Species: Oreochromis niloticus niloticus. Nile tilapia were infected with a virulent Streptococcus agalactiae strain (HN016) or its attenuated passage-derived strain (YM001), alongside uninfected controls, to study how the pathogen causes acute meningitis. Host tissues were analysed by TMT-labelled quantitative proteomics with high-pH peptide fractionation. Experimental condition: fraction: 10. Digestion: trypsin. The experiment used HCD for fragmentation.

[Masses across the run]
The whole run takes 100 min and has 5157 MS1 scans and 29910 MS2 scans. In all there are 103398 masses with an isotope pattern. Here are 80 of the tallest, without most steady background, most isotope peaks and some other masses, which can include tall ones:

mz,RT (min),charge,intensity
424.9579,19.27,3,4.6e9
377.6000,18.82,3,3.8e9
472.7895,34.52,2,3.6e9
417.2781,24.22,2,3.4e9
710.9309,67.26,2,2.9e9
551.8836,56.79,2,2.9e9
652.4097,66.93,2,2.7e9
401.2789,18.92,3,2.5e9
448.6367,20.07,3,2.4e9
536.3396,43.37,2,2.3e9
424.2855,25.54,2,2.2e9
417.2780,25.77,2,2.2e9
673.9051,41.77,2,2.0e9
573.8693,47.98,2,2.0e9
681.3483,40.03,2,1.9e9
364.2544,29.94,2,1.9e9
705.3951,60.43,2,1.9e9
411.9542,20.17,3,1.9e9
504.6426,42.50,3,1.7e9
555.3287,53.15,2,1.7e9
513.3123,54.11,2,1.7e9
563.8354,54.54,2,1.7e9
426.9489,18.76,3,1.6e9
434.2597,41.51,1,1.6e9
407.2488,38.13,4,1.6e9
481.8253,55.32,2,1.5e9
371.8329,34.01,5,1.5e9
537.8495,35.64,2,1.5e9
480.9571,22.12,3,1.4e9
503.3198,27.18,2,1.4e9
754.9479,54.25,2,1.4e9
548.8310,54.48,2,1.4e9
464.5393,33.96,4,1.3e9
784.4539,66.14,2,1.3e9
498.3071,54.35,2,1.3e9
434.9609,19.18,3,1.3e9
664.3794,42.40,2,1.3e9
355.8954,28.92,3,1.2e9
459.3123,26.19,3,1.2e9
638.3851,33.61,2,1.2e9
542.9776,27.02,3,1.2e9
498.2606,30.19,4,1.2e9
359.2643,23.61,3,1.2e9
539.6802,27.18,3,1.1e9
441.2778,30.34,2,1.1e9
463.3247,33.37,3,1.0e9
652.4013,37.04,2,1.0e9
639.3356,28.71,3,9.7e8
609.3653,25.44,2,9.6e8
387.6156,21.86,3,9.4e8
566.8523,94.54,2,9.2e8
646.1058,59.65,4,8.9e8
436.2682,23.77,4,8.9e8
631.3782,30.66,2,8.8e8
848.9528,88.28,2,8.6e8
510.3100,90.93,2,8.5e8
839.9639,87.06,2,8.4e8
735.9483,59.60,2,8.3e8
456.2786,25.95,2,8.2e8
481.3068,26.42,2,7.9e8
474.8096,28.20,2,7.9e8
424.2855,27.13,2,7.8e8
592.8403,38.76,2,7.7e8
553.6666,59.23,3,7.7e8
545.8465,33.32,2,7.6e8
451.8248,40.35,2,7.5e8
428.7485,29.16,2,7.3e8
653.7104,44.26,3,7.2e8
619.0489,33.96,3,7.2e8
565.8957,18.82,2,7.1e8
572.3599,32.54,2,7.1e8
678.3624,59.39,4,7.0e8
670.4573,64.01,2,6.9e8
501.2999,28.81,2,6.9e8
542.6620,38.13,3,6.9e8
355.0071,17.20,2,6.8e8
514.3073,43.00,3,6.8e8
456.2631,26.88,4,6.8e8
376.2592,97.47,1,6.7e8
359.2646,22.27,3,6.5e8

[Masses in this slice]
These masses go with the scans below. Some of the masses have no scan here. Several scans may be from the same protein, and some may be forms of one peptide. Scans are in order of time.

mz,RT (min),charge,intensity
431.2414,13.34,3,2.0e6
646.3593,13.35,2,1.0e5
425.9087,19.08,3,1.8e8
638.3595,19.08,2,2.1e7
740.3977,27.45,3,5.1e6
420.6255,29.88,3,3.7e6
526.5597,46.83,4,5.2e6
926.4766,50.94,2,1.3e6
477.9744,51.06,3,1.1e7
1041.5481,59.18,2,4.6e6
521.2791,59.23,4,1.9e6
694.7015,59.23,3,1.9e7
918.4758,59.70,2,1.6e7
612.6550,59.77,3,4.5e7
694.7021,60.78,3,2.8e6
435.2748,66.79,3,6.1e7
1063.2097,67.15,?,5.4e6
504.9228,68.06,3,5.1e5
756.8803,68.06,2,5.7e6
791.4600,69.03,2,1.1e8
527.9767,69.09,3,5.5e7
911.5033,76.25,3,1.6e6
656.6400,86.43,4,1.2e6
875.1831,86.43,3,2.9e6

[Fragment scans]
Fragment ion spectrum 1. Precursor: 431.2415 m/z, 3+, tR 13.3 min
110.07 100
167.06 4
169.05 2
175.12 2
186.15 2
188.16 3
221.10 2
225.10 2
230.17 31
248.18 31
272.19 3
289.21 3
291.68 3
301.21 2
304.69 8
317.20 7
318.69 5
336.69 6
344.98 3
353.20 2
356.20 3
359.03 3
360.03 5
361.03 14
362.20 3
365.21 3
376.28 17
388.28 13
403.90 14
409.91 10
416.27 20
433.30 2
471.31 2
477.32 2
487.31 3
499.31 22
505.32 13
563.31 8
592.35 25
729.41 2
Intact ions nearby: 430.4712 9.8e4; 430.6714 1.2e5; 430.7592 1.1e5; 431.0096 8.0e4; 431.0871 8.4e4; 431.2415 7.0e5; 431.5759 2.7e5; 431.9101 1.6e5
Interpreted peaks: y1 +K[TMT6plex] = 376.28, y2 +E = 505.32, y3 +S = 592.35, y4 +H = 729.41, y4(2+) = 365.21, b1 +[TMT6plex]-S = 317.20, b2 +V = 416.27, b3 +M[Oxidation] = 563.31, y2-18 = 487.31, y4-18(2+) = 356.20, b3-64 = 499.31, a1 = 289.21, a2 = 388.28, precursor-64(3+) = 409.91, int HS = 225.10, imm(H) = 110.07, intact tag = 230.17
Top hit: [TMT6plex]-SVM[Oxidation]HSEK[TMT6plex]
Confidence in the match: 99%
Protein: a variant or close relative of Hemoglobin subunit epsilon 1 (HBE1, A0A669DNM1)

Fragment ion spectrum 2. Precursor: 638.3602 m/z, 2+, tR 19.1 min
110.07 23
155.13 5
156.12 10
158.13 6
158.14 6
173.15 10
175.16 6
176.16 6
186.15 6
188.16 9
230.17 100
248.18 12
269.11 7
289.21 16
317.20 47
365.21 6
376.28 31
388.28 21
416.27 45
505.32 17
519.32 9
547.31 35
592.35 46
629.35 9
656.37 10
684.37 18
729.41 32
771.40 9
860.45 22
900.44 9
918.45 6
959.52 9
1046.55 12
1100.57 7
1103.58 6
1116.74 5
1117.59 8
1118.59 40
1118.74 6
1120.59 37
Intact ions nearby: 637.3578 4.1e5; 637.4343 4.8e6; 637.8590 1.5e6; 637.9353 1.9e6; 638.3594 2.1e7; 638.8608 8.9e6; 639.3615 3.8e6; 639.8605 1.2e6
Relative to scan 1, the neutral mass is about 16.00 Da lighter. The peaks in common include that scan's b1, b2, y1, y2, y3, y4 and y4(2+). Moved by the same mass: scan 1's b3 to 547.31.
Interpreted peaks: y1 +K[TMT6plex] = 376.28, y2 +E = 505.32, y3 +S = 592.35, y4 +H = 729.41, y4(2+) = 365.21, y5 +M = 860.45, y6 +V = 959.52, b1 +[TMT6plex]-S = 317.20, b2 +V = 416.27, b3 +M = 547.31, b4 +H = 684.37, b5 +S = 771.40, b6 +E = 900.44, a1 = 289.21, a2 = 388.28, a3 = 519.32, a4 = 656.37, precursor-18(2+) = 629.35, int MH = 269.11, imm(H) = 110.07, intact tag = 230.17
Top hit: [TMT6plex]-SVMHSEK[TMT6plex]
Confidence in the match: 99%
Protein: a variant or close relative of Hemoglobin subunit epsilon 1 (HBE1, A0A669DNM1)

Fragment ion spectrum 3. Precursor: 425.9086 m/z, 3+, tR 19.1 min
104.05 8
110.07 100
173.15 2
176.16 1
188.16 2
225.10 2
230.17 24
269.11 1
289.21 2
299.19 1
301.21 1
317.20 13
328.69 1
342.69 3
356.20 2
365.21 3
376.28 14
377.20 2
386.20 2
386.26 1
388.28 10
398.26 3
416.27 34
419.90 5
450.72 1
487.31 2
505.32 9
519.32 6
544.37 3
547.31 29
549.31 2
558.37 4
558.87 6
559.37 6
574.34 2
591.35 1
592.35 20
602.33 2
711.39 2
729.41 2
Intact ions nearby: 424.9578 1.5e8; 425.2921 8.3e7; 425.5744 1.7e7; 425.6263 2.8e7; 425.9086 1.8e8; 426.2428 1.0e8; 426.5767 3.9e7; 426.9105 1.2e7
The same neutral mass as scan 2, at another charge and at about the same time. The peaks in common include that scan's b1, b2, b3, y1, y2, y3, y4 and y4(2+).
Interpreted peaks: y1 +K[TMT6plex] = 376.28, y2 +E = 505.32, y3 +S = 592.35, y4 +H = 729.41, y4(2+) = 365.21, b1 +[TMT6plex]-S = 317.20, b2 +V = 416.27, b3 +M = 547.31, b4(2+) +H = 342.69, b5(2+) +S = 386.20, b6(2+) +E = 450.72, y2-18 = 487.31, y3-18 = 574.34, y4-18 = 711.39, y4-18(2+) = 356.20, b2-18 = 398.26, b5-18(2+) = 377.20, a1 = 289.21, a2 = 388.28, a3 = 519.32, precursor-18(3+) = 419.90, int HS = 225.10, int MH = 269.11, imm(M) = 104.05, imm(H) = 110.07, intact tag = 230.17
Top hit: [TMT6plex]-SVMHSEK[TMT6plex]
Confidence in the match: 99%
Protein: a variant or close relative of Hemoglobin subunit epsilon 1 (HBE1, A0A669DNM1)

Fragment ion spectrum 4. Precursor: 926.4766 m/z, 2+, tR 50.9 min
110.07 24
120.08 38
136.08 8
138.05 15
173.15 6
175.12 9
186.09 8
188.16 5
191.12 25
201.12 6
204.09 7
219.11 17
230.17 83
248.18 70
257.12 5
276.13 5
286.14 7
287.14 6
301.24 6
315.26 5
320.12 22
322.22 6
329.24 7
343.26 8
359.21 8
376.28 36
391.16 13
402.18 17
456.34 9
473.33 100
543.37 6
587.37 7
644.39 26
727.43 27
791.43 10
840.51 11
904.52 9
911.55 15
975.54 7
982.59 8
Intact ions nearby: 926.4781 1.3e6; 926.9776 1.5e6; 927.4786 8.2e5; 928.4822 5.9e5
Interpreted peaks: y1 +K[TMT6plex] = 376.28, y2 +P = 473.33, y3 +N = 587.37, y4 +G = 644.39, y5 +M[Oxidation] = 791.43, y6 +I = 904.52, y7 +A = 975.54, b2 +AF = 219.11, b3 +G = 276.13, b4 +D = 391.16, y5-64 = 727.43, y6-64 = 840.51, y7-64 = 911.55, y8-64 = 982.59, a2 = 191.12, int NA = 186.09, int LS = 201.12, int NAA = 257.12, int GDL = 286.14, int TNA = 287.14, int FGD = 320.12, imm(F) = 120.08, intact tag = 230.17
Top hit: AFGDLSTNAAIM[Oxidation]GNPK[TMT6plex]
Confidence in the match: 99%
Protein: a variant or close relative of Hemoglobin subunit epsilon 1 (HBE1, A0A669DNM1)

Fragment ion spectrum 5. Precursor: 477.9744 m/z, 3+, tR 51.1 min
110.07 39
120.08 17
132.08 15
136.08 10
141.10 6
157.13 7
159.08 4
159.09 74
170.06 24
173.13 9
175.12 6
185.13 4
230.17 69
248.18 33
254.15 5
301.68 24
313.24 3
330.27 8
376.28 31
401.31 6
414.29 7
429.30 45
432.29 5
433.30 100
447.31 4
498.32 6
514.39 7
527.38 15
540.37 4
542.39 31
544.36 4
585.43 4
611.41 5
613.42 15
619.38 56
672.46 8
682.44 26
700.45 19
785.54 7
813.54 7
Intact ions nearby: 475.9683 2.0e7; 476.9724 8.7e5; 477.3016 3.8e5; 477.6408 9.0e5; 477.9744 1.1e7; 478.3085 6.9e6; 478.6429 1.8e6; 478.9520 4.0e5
Interpreted peaks: y1 +K[TMT6plex] = 376.28, y2 +G = 433.30, y3 +W = 619.38, b2 +K[TMT6plex]A = 429.30, b3 +I = 542.39, b4 +A = 613.42, b5 +S = 700.45, b6 +L = 813.54, y3-17(2+) = 301.68, b5-18 = 682.44, a1 = 330.27, a2 = 401.31, a3 = 514.39, a4 = 585.43, a5 = 672.46, a6 = 785.54, int AI-28 = 157.13, int AS = 159.08, int AI = 185.13, imm(W) = 159.09, intact tag = 230.17
Top hit: K[TMT6plex]AIASLWGK[TMT6plex]
Confidence in the match: 95%
Protein: a variant or close relative of Hemoglobin subunit epsilon 1 (HBE1, A0A669DNM1)

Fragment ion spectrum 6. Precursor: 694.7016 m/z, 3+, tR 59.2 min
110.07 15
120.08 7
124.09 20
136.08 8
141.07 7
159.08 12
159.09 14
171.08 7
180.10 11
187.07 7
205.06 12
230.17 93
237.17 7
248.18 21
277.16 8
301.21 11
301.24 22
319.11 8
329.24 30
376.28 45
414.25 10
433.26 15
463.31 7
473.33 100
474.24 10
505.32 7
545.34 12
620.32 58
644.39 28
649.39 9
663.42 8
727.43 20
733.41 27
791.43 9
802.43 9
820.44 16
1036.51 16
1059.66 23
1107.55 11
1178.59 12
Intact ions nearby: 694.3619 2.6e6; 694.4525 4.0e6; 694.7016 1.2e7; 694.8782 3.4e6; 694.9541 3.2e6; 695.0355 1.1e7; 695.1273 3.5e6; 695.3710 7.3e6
Compared with scan 4, this peptide measures about 230.14 Da heavier. Shared peaks include that scan's y1, y2, y4 and y5.
Interpreted peaks: y1 +K[TMT6plex] = 376.28, y2 +P = 473.33, y2(2+) = 237.17, y4 +GN = 644.39, y5 +M[Oxidation] = 791.43, b1 +[TMT6plex]-A = 301.21, b4 +FGD = 620.32, b5 +L = 733.41, b6 +S = 820.44, b8 +TN[Deamidated] = 1036.51, b9 +A = 1107.55, b10 +A = 1178.59, y5-64 = 727.43, b6-18 = 802.43, int N[Deamidated]A-28 = 159.08, int N[Deamidated]A = 187.07, int M[Oxidation]G = 205.06, int M[Oxidation]GN = 319.11, imm(F) = 120.08, intact tag = 230.17
Top hit: [TMT6plex]-AFGDLSTN[Deamidated]AAIM[Oxidation]GNPK[TMT6plex]
Confidence in the match: 98%
Protein: a variant or close relative of Hemoglobin subunit epsilon 1 (HBE1, A0A669DNM1)

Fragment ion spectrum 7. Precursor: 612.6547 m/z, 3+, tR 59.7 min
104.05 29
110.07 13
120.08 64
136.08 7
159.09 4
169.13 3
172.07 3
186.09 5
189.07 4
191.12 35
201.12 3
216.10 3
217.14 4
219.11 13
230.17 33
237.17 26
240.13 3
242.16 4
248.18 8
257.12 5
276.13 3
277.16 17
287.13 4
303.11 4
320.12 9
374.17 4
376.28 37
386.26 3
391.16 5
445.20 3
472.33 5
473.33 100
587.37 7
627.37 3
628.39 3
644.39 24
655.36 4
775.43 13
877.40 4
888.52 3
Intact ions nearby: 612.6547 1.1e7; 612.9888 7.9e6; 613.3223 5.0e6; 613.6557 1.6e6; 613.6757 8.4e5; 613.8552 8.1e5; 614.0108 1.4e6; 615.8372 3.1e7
Compared with scan 4, the neutral mass is about 16.00 Da lighter. Recurring here: that scan's b2, b3, b4, y1, y2, y3 and y4. Moved by the same mass: that scan's y5 to 775.43, y6 to 888.52.
Interpreted peaks: y1 +K[TMT6plex] = 376.28, y2 +P = 473.33, y2(2+) = 237.17, y3 +N = 587.37, y4 +G = 644.39, y5 +M = 775.43, y6 +I = 888.52, b2 +AF = 219.11, b3 +G = 276.13, b4 +D = 391.16, b9 = 877.40, y4-17 = 627.37, a2 = 191.12, int GN = 172.07, int NA = 186.09, int MG = 189.07, int LS = 201.12, int TN = 216.10, int NAA = 257.12, int TNA = 287.13, int MGN = 303.11, int FGD = 320.12, int STNA = 374.17, imm(M) = 104.05, imm(F) = 120.08, intact tag = 230.17
Top hit: AFGDLSTNAAIMGNPK[TMT6plex]
Confidence in the match: 99%
Protein: a variant or close relative of Hemoglobin subunit epsilon 1 (HBE1, A0A669DNM1)

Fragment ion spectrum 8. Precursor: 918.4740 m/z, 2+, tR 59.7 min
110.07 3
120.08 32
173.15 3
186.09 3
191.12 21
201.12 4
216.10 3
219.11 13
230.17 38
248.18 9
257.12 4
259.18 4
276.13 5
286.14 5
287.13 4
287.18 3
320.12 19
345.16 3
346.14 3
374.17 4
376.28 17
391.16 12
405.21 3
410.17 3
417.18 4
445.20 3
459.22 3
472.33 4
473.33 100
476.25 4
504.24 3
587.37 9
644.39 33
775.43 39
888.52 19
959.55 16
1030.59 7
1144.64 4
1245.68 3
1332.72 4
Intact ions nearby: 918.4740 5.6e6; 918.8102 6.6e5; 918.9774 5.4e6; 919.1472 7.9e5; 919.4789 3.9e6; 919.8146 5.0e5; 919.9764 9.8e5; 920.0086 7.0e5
Same neutral mass as scan 7, in a different charge state and at about the same time. The peaks in common include scan 7's b3, b4, y1, y2, y3, y4, y5 and y6.
Interpreted peaks: y1 +K[TMT6plex] = 376.28, y2 +P = 473.33, y3 +N = 587.37, y4 +G = 644.39, y5 +M = 775.43, y6 +I = 888.52, y7 +A = 959.55, y8 +A = 1030.59, y9 +N = 1144.64, y10 +T = 1245.68, y11 +S = 1332.72, b2 +AF = 219.11, b3 +G = 276.13, b4 +D = 391.16, b5 +L = 504.24, a2 = 191.12, a5 = 476.25, int NA = 186.09, int LS = 201.12, int TN = 216.10, int NAA = 257.12, int GDL = 286.14, int TNA = 287.13, int FGD = 320.12, int STNA = 374.17, imm(F) = 120.08, intact tag = 230.17
Top hit: AFGDLSTNAAIMGNPK[TMT6plex]
Confidence in the match: 99%
Protein: a variant or close relative of Hemoglobin subunit epsilon 1 (HBE1, A0A669DNM1)

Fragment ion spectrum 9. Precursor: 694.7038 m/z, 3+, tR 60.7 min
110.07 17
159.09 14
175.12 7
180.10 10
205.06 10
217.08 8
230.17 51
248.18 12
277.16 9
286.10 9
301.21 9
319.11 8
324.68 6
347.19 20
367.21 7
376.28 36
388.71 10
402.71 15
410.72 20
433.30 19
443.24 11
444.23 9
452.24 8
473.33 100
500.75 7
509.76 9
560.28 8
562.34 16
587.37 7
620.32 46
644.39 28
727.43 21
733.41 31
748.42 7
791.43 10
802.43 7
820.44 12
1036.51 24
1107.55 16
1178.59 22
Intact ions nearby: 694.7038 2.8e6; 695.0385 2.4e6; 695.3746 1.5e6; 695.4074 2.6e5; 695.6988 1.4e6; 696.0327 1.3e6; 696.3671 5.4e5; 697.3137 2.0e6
Same precursor as scan 6, but 2 min later. The peaks in common include that scan's b6, b8, b9, b10, y1, y2, y4 and y5.
Interpreted peaks: y1 +K[TMT6plex] = 376.28, y2 +P = 473.33, y3 +N = 587.37, y4 +G = 644.39, y5 +M[Oxidation] = 791.43, b1 +[TMT6plex]-A = 301.21, b4 +FGD = 620.32, b5 +L = 733.41, b6 +S = 820.44, b8 +TN[Deamidated] = 1036.51, b9 +A = 1107.55, b10 +A = 1178.59, y5-64 = 727.43, b6-18 = 802.43, int M[Oxidation]G = 205.06, int TN[Deamidated] = 217.08, int M[Oxidation]GN = 319.11, intact tag = 230.17
Top hit: [TMT6plex]-AFGDLSTN[Deamidated]AAIM[Oxidation]GNPK[TMT6plex]
Confidence in the match: 98%
Protein: a variant or close relative of Hemoglobin subunit epsilon 1 (HBE1, A0A669DNM1)

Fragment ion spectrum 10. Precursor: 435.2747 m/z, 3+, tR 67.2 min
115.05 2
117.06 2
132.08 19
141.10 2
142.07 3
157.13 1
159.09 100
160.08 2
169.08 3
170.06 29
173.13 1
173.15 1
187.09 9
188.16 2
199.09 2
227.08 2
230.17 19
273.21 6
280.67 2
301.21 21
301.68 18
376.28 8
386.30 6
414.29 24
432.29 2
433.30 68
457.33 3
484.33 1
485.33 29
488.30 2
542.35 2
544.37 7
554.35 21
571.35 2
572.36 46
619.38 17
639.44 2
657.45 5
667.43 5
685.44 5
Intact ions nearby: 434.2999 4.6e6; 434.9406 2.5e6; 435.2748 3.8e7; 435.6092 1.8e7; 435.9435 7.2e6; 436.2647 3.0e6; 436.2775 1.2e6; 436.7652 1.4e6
Compared with scan 5, this peptide measures about 128.10 Da lighter. The peaks in common include that scan's y1, y2 and y3. Shifted by that mass: scan 5's b2 to 301.21 (b1 here), b3 to 414.29 (b2 here), b4 to 485.33 (b3 here), b5 to 572.36 (b4 here), b6 to 685.44 (b5 here).
Interpreted peaks: y1 +K[TMT6plex] = 376.28, y2 +G = 433.30, y3 +W = 619.38, b1 +[TMT6plex]-A = 301.21, b2 +I = 414.29, b3 +A = 485.33, b4 +S = 572.36, b5 +L = 685.44, y3-17(2+) = 301.68, b4-18 = 554.35, b5-18 = 667.43, a1 = 273.21, a2 = 386.30, a3 = 457.33, a4 = 544.37, a5 = 657.45, imm(W) = 159.09, intact tag = 230.17
Top hit: [TMT6plex]-AIASLWGK[TMT6plex]
Confidence in the match: 99%
Protein: a variant or close relative of Hemoglobin subunit epsilon 1 (HBE1, A0A669DNM1)

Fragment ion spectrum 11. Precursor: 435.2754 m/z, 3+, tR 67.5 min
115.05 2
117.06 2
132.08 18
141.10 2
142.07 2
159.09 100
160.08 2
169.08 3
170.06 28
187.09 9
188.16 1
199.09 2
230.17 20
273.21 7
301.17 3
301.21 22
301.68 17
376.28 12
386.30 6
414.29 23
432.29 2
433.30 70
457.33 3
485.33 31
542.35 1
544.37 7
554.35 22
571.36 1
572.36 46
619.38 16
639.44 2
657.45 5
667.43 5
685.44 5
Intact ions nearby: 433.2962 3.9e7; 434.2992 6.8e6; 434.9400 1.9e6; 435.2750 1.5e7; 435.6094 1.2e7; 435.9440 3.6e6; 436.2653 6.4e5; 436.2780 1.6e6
The same precursor as scan 10 and at about the same time. Recurring here: scan 10's b1, b2, b3, b4, b5, y1, y2 and y3.
Interpreted peaks: y1 +K[TMT6plex] = 376.28, y2 +G = 433.30, y3 +W = 619.38, b1 +[TMT6plex]-A = 301.21, b2 +I = 414.29, b3 +A = 485.33, b4 +S = 572.36, b5 +L = 685.44, y3-17(2+) = 301.68, b4-18 = 554.35, b5-18 = 667.43, a1 = 273.21, a2 = 386.30, a3 = 457.33, a4 = 544.37, a5 = 657.45, imm(W) = 159.09, intact tag = 230.17
Top hit: [TMT6plex]-AIASLWGK[TMT6plex]
Confidence in the match: 99%
Protein: a variant or close relative of Hemoglobin subunit epsilon 1 (HBE1, A0A669DNM1)

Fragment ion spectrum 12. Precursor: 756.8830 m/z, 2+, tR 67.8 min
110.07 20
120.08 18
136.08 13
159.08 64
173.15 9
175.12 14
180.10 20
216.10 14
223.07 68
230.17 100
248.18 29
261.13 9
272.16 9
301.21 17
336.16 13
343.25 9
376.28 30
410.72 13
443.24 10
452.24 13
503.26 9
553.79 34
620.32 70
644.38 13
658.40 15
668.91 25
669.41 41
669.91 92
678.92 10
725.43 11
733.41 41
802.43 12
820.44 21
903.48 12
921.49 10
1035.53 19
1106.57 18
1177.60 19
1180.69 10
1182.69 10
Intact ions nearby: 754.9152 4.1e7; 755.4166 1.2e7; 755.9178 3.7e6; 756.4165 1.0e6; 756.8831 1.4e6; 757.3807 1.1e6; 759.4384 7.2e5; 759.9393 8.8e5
Relative to scan 6, the neutral mass is about 569.33 Da lighter. The peaks in common include scan 6's b1, b4, b5 and b6.
Interpreted peaks: y2 +M[Oxidation]G = 223.07, y3 +I = 336.16, b1 +[TMT6plex]-A = 301.21, b4 +FGD = 620.32, b5 +L = 733.41, b6 +S = 820.44, b7 +T = 921.49, b8 +N = 1035.53, b9 +A = 1106.57, b10 +A = 1177.60, y2-64 = 159.08, y3-64 = 272.16, b6-18 = 802.43, b7-18 = 903.48, imm(F) = 120.08, intact tag = 230.17
Top hit: [TMT6plex]-AFGDLSTNAAIM[Oxidation]G
Confidence in the match: 99%
Protein: a variant or close relative of Hemoglobin subunit epsilon 1 (HBE1, A0A669DNM1)

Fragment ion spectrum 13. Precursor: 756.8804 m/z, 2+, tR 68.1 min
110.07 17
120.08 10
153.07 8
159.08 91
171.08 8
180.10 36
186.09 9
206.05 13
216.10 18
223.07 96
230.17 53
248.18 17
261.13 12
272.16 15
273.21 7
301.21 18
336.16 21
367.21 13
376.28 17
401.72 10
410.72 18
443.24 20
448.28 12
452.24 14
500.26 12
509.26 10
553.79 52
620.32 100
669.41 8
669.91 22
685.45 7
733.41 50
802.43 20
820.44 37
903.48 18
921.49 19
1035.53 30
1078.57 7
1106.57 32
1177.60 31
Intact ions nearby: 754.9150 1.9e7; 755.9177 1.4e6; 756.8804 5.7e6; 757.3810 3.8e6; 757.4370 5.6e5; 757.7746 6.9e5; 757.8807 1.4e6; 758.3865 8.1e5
Same precursor as scan 12 and at about the same time. Shared peaks include scan 12's b5, b6, b7, b8, b9, b10, y2 and y3.
Interpreted peaks: y2 +M[Oxidation]G = 223.07, y3 +I = 336.16, b1 +[TMT6plex]-A = 301.21, b2 +F = 448.28, b4 +GD = 620.32, b5 +L = 733.41, b6 +S = 820.44, b7 +T = 921.49, b8 +N = 1035.53, b9 +A = 1106.57, b10 +A = 1177.60, y2-64 = 159.08, y3-64 = 272.16, b6-18 = 802.43, b7-18 = 903.48, a1 = 273.21, a9 = 1078.57, int NA = 186.09, int TN = 216.10, int IM[Oxidation] = 261.13, imm(F) = 120.08, intact tag = 230.17
Top hit: [TMT6plex]-AFGDLSTNAAIM[Oxidation]G
Confidence in the match: 99%
Protein: a variant or close relative of Hemoglobin subunit epsilon 1 (HBE1, A0A669DNM1)

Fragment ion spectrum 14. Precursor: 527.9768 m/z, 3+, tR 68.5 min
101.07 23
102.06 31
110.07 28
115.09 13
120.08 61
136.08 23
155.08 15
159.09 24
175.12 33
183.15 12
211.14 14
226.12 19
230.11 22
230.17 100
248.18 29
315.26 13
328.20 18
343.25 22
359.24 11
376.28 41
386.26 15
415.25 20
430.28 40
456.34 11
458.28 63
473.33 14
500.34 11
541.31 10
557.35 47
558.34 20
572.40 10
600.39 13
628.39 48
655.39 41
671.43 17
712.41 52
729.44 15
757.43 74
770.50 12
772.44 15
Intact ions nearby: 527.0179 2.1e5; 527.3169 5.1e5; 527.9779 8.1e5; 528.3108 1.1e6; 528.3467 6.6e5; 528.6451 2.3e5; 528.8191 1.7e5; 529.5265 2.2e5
Interpreted peaks: y1 +R = 175.12, y3 +LA = 359.24, y4 +A = 430.28, y5 +Q = 558.34, y6 +P = 655.39, y6(2+) = 328.20, y7 +G = 712.41, b1 +[TMT6plex]-I = 343.25, b2 +D = 458.28, b3 +V = 557.35, b4 +A = 628.39, b5 +E = 757.43, y5-17 = 541.31, a1 = 315.26, a4 = 600.39, a5 = 729.44, int GP = 155.08, int PQ = 226.12, imm(Q) = 101.07, imm(E) = 102.06, intact tag = 230.17
Top hit: [TMT6plex]-IDVAEIGPQALAR
Confidence in the match: 99%
Protein: a variant or close relative of Hemoglobin subunit epsilon 1 (HBE1, A0A669DNM1)

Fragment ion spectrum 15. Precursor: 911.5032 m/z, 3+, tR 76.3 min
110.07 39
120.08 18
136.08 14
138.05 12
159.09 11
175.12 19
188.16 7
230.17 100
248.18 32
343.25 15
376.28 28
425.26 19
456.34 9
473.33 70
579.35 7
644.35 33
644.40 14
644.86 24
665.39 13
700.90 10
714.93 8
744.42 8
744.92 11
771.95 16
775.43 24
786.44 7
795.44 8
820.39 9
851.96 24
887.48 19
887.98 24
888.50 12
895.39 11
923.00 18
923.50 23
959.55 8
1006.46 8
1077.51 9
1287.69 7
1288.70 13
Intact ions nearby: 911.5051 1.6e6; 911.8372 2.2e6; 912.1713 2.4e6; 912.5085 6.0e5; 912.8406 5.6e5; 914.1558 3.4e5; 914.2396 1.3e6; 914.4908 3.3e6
Relative to scan 7, this peptide measures about 896.55 Da heavier. Recurring here: that scan's y1, y2, y4 and y5.
Interpreted peaks: y1 +K[TMT6plex] = 376.28, y2 +P = 473.33, y4 +GN = 644.40, y5 +M = 775.43, y7 +AI = 959.55, b8(2+) = 700.90, b9(2+) +S = 744.42, b11(2+) +TN = 851.96, b12(2+) +A = 887.48, b13(2+) +A = 923.00, imm(F) = 120.08, imm(Y) = 136.08, intact tag = 230.17, b9(2+) M+1 = 744.92, b12(2+) M+1 = 887.98, b13(2+) M+1 = 923.50
Top hit: [TMT6plex]-YFK[TMT6plex]AFGDLSTNAAIMGNPK[TMT6plex]
Confidence in the match: 99%
Protein: a variant or close relative of Hemoglobin subunit epsilon 1 (HBE1, A0A669DNM1)

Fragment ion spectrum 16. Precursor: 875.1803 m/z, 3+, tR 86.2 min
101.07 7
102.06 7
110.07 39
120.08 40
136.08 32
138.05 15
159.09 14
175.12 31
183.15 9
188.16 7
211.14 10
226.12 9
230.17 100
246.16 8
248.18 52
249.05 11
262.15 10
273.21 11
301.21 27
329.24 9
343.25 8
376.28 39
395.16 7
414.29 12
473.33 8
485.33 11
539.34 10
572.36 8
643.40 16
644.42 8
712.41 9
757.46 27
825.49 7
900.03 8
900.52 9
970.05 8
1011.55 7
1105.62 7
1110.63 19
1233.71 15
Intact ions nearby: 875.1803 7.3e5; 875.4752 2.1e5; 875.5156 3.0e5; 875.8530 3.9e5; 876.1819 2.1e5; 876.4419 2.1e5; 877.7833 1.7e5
Against scan 11, the neutral mass is about 1319.71 Da heavier. Recurring here: that scan's b1, b2, b3 and b4.
Interpreted peaks: y1 +R = 175.12, y2 +A = 246.16, y7 = 712.41, y8 +I = 825.49, y10 +GE = 1011.55, y11 +V = 1110.63, y16(2+) = 970.05, y19(2+) +ASL = 1105.62, b1 +[TMT6plex]-A = 301.21, b2 +I = 414.29, b3 +A = 485.33, b4 +S = 572.36, b8(2+) = 643.40, b10(2+) +ID = 757.46, b13(2+) +VGE = 900.03, a1 = 273.21, imm(Q) = 101.07, imm(E) = 102.06, imm(W) = 159.09, intact tag = 230.17, b13(2+) M+1 = 900.52
Top hit: [TMT6plex]-AIASLWGK[TMT6plex]IDVGEIGPQALAR
Confidence in the match: 99%
Protein: a variant or close relative of Hemoglobin subunit epsilon 1 (HBE1, A0A669DNM1)

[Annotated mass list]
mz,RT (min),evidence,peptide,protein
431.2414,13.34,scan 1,[TMT6plex]-SVM[Oxidation]HSEK[TMT6plex],a variant or close relative of HBE1
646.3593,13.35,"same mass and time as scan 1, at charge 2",[TMT6plex]-SVM[Oxidation]HSEK[TMT6plex],a variant or close relative of HBE1
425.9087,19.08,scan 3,[TMT6plex]-SVMHSEK[TMT6plex],a variant or close relative of HBE1
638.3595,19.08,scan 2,[TMT6plex]-SVMHSEK[TMT6plex],a variant or close relative of HBE1
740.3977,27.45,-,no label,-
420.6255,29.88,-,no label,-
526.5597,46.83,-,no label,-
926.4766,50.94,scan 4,AFGDLSTNAAIM[Oxidation]GNPK[TMT6plex],a variant or close relative of HBE1
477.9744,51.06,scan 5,K[TMT6plex]AIASLWGK[TMT6plex],a variant or close relative of HBE1
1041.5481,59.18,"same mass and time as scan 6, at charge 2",[TMT6plex]-AFGDLSTN[Deamidated]AAIM[Oxidation]GNPK[TMT6plex],a variant or close relative of HBE1
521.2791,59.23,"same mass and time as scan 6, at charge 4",[TMT6plex]-AFGDLSTN[Deamidated]AAIM[Oxidation]GNPK[TMT6plex],a variant or close relative of HBE1
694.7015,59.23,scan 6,[TMT6plex]-AFGDLSTN[Deamidated]AAIM[Oxidation]GNPK[TMT6plex],a variant or close relative of HBE1
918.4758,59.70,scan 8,AFGDLSTNAAIMGNPK[TMT6plex],a variant or close relative of HBE1
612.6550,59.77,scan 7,AFGDLSTNAAIMGNPK[TMT6plex],a variant or close relative of HBE1
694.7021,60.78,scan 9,[TMT6plex]-AFGDLSTN[Deamidated]AAIM[Oxidation]GNPK[TMT6plex],a variant or close relative of HBE1
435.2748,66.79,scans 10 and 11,[TMT6plex]-AIASLWGK[TMT6plex],a variant or close relative of HBE1
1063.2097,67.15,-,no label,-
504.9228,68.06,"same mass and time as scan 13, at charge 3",[TMT6plex]-AFGDLSTNAAIM[Oxidation]G,a variant or close relative of HBE1
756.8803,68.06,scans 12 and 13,[TMT6plex]-AFGDLSTNAAIM[Oxidation]G,a variant or close relative of HBE1
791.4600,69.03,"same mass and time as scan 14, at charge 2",[TMT6plex]-IDVAEIGPQALAR,a variant or close relative of HBE1
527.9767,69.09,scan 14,[TMT6plex]-IDVAEIGPQALAR,a variant or close relative of HBE1
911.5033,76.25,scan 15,[TMT6plex]-YFK[TMT6plex]AFGDLSTNAAIMGNPK[TMT6plex],a variant or close relative of HBE1
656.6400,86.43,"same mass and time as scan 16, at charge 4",[TMT6plex]-AIASLWGK[TMT6plex]IDVGEIGPQALAR,a variant or close relative of HBE1
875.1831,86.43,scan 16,[TMT6plex]-AIASLWGK[TMT6plex]IDVGEIGPQALAR,a variant or close relative of HBE1

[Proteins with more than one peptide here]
- Scans 1, 2, 3, 4, 5, 6, 7, 8, 9, 10, 11, 12, 13, 14, 15 and 16: 8 peptides of Hemoglobin subunit epsilon 1 (HBE1, A0A669DNM1) or of its close relatives.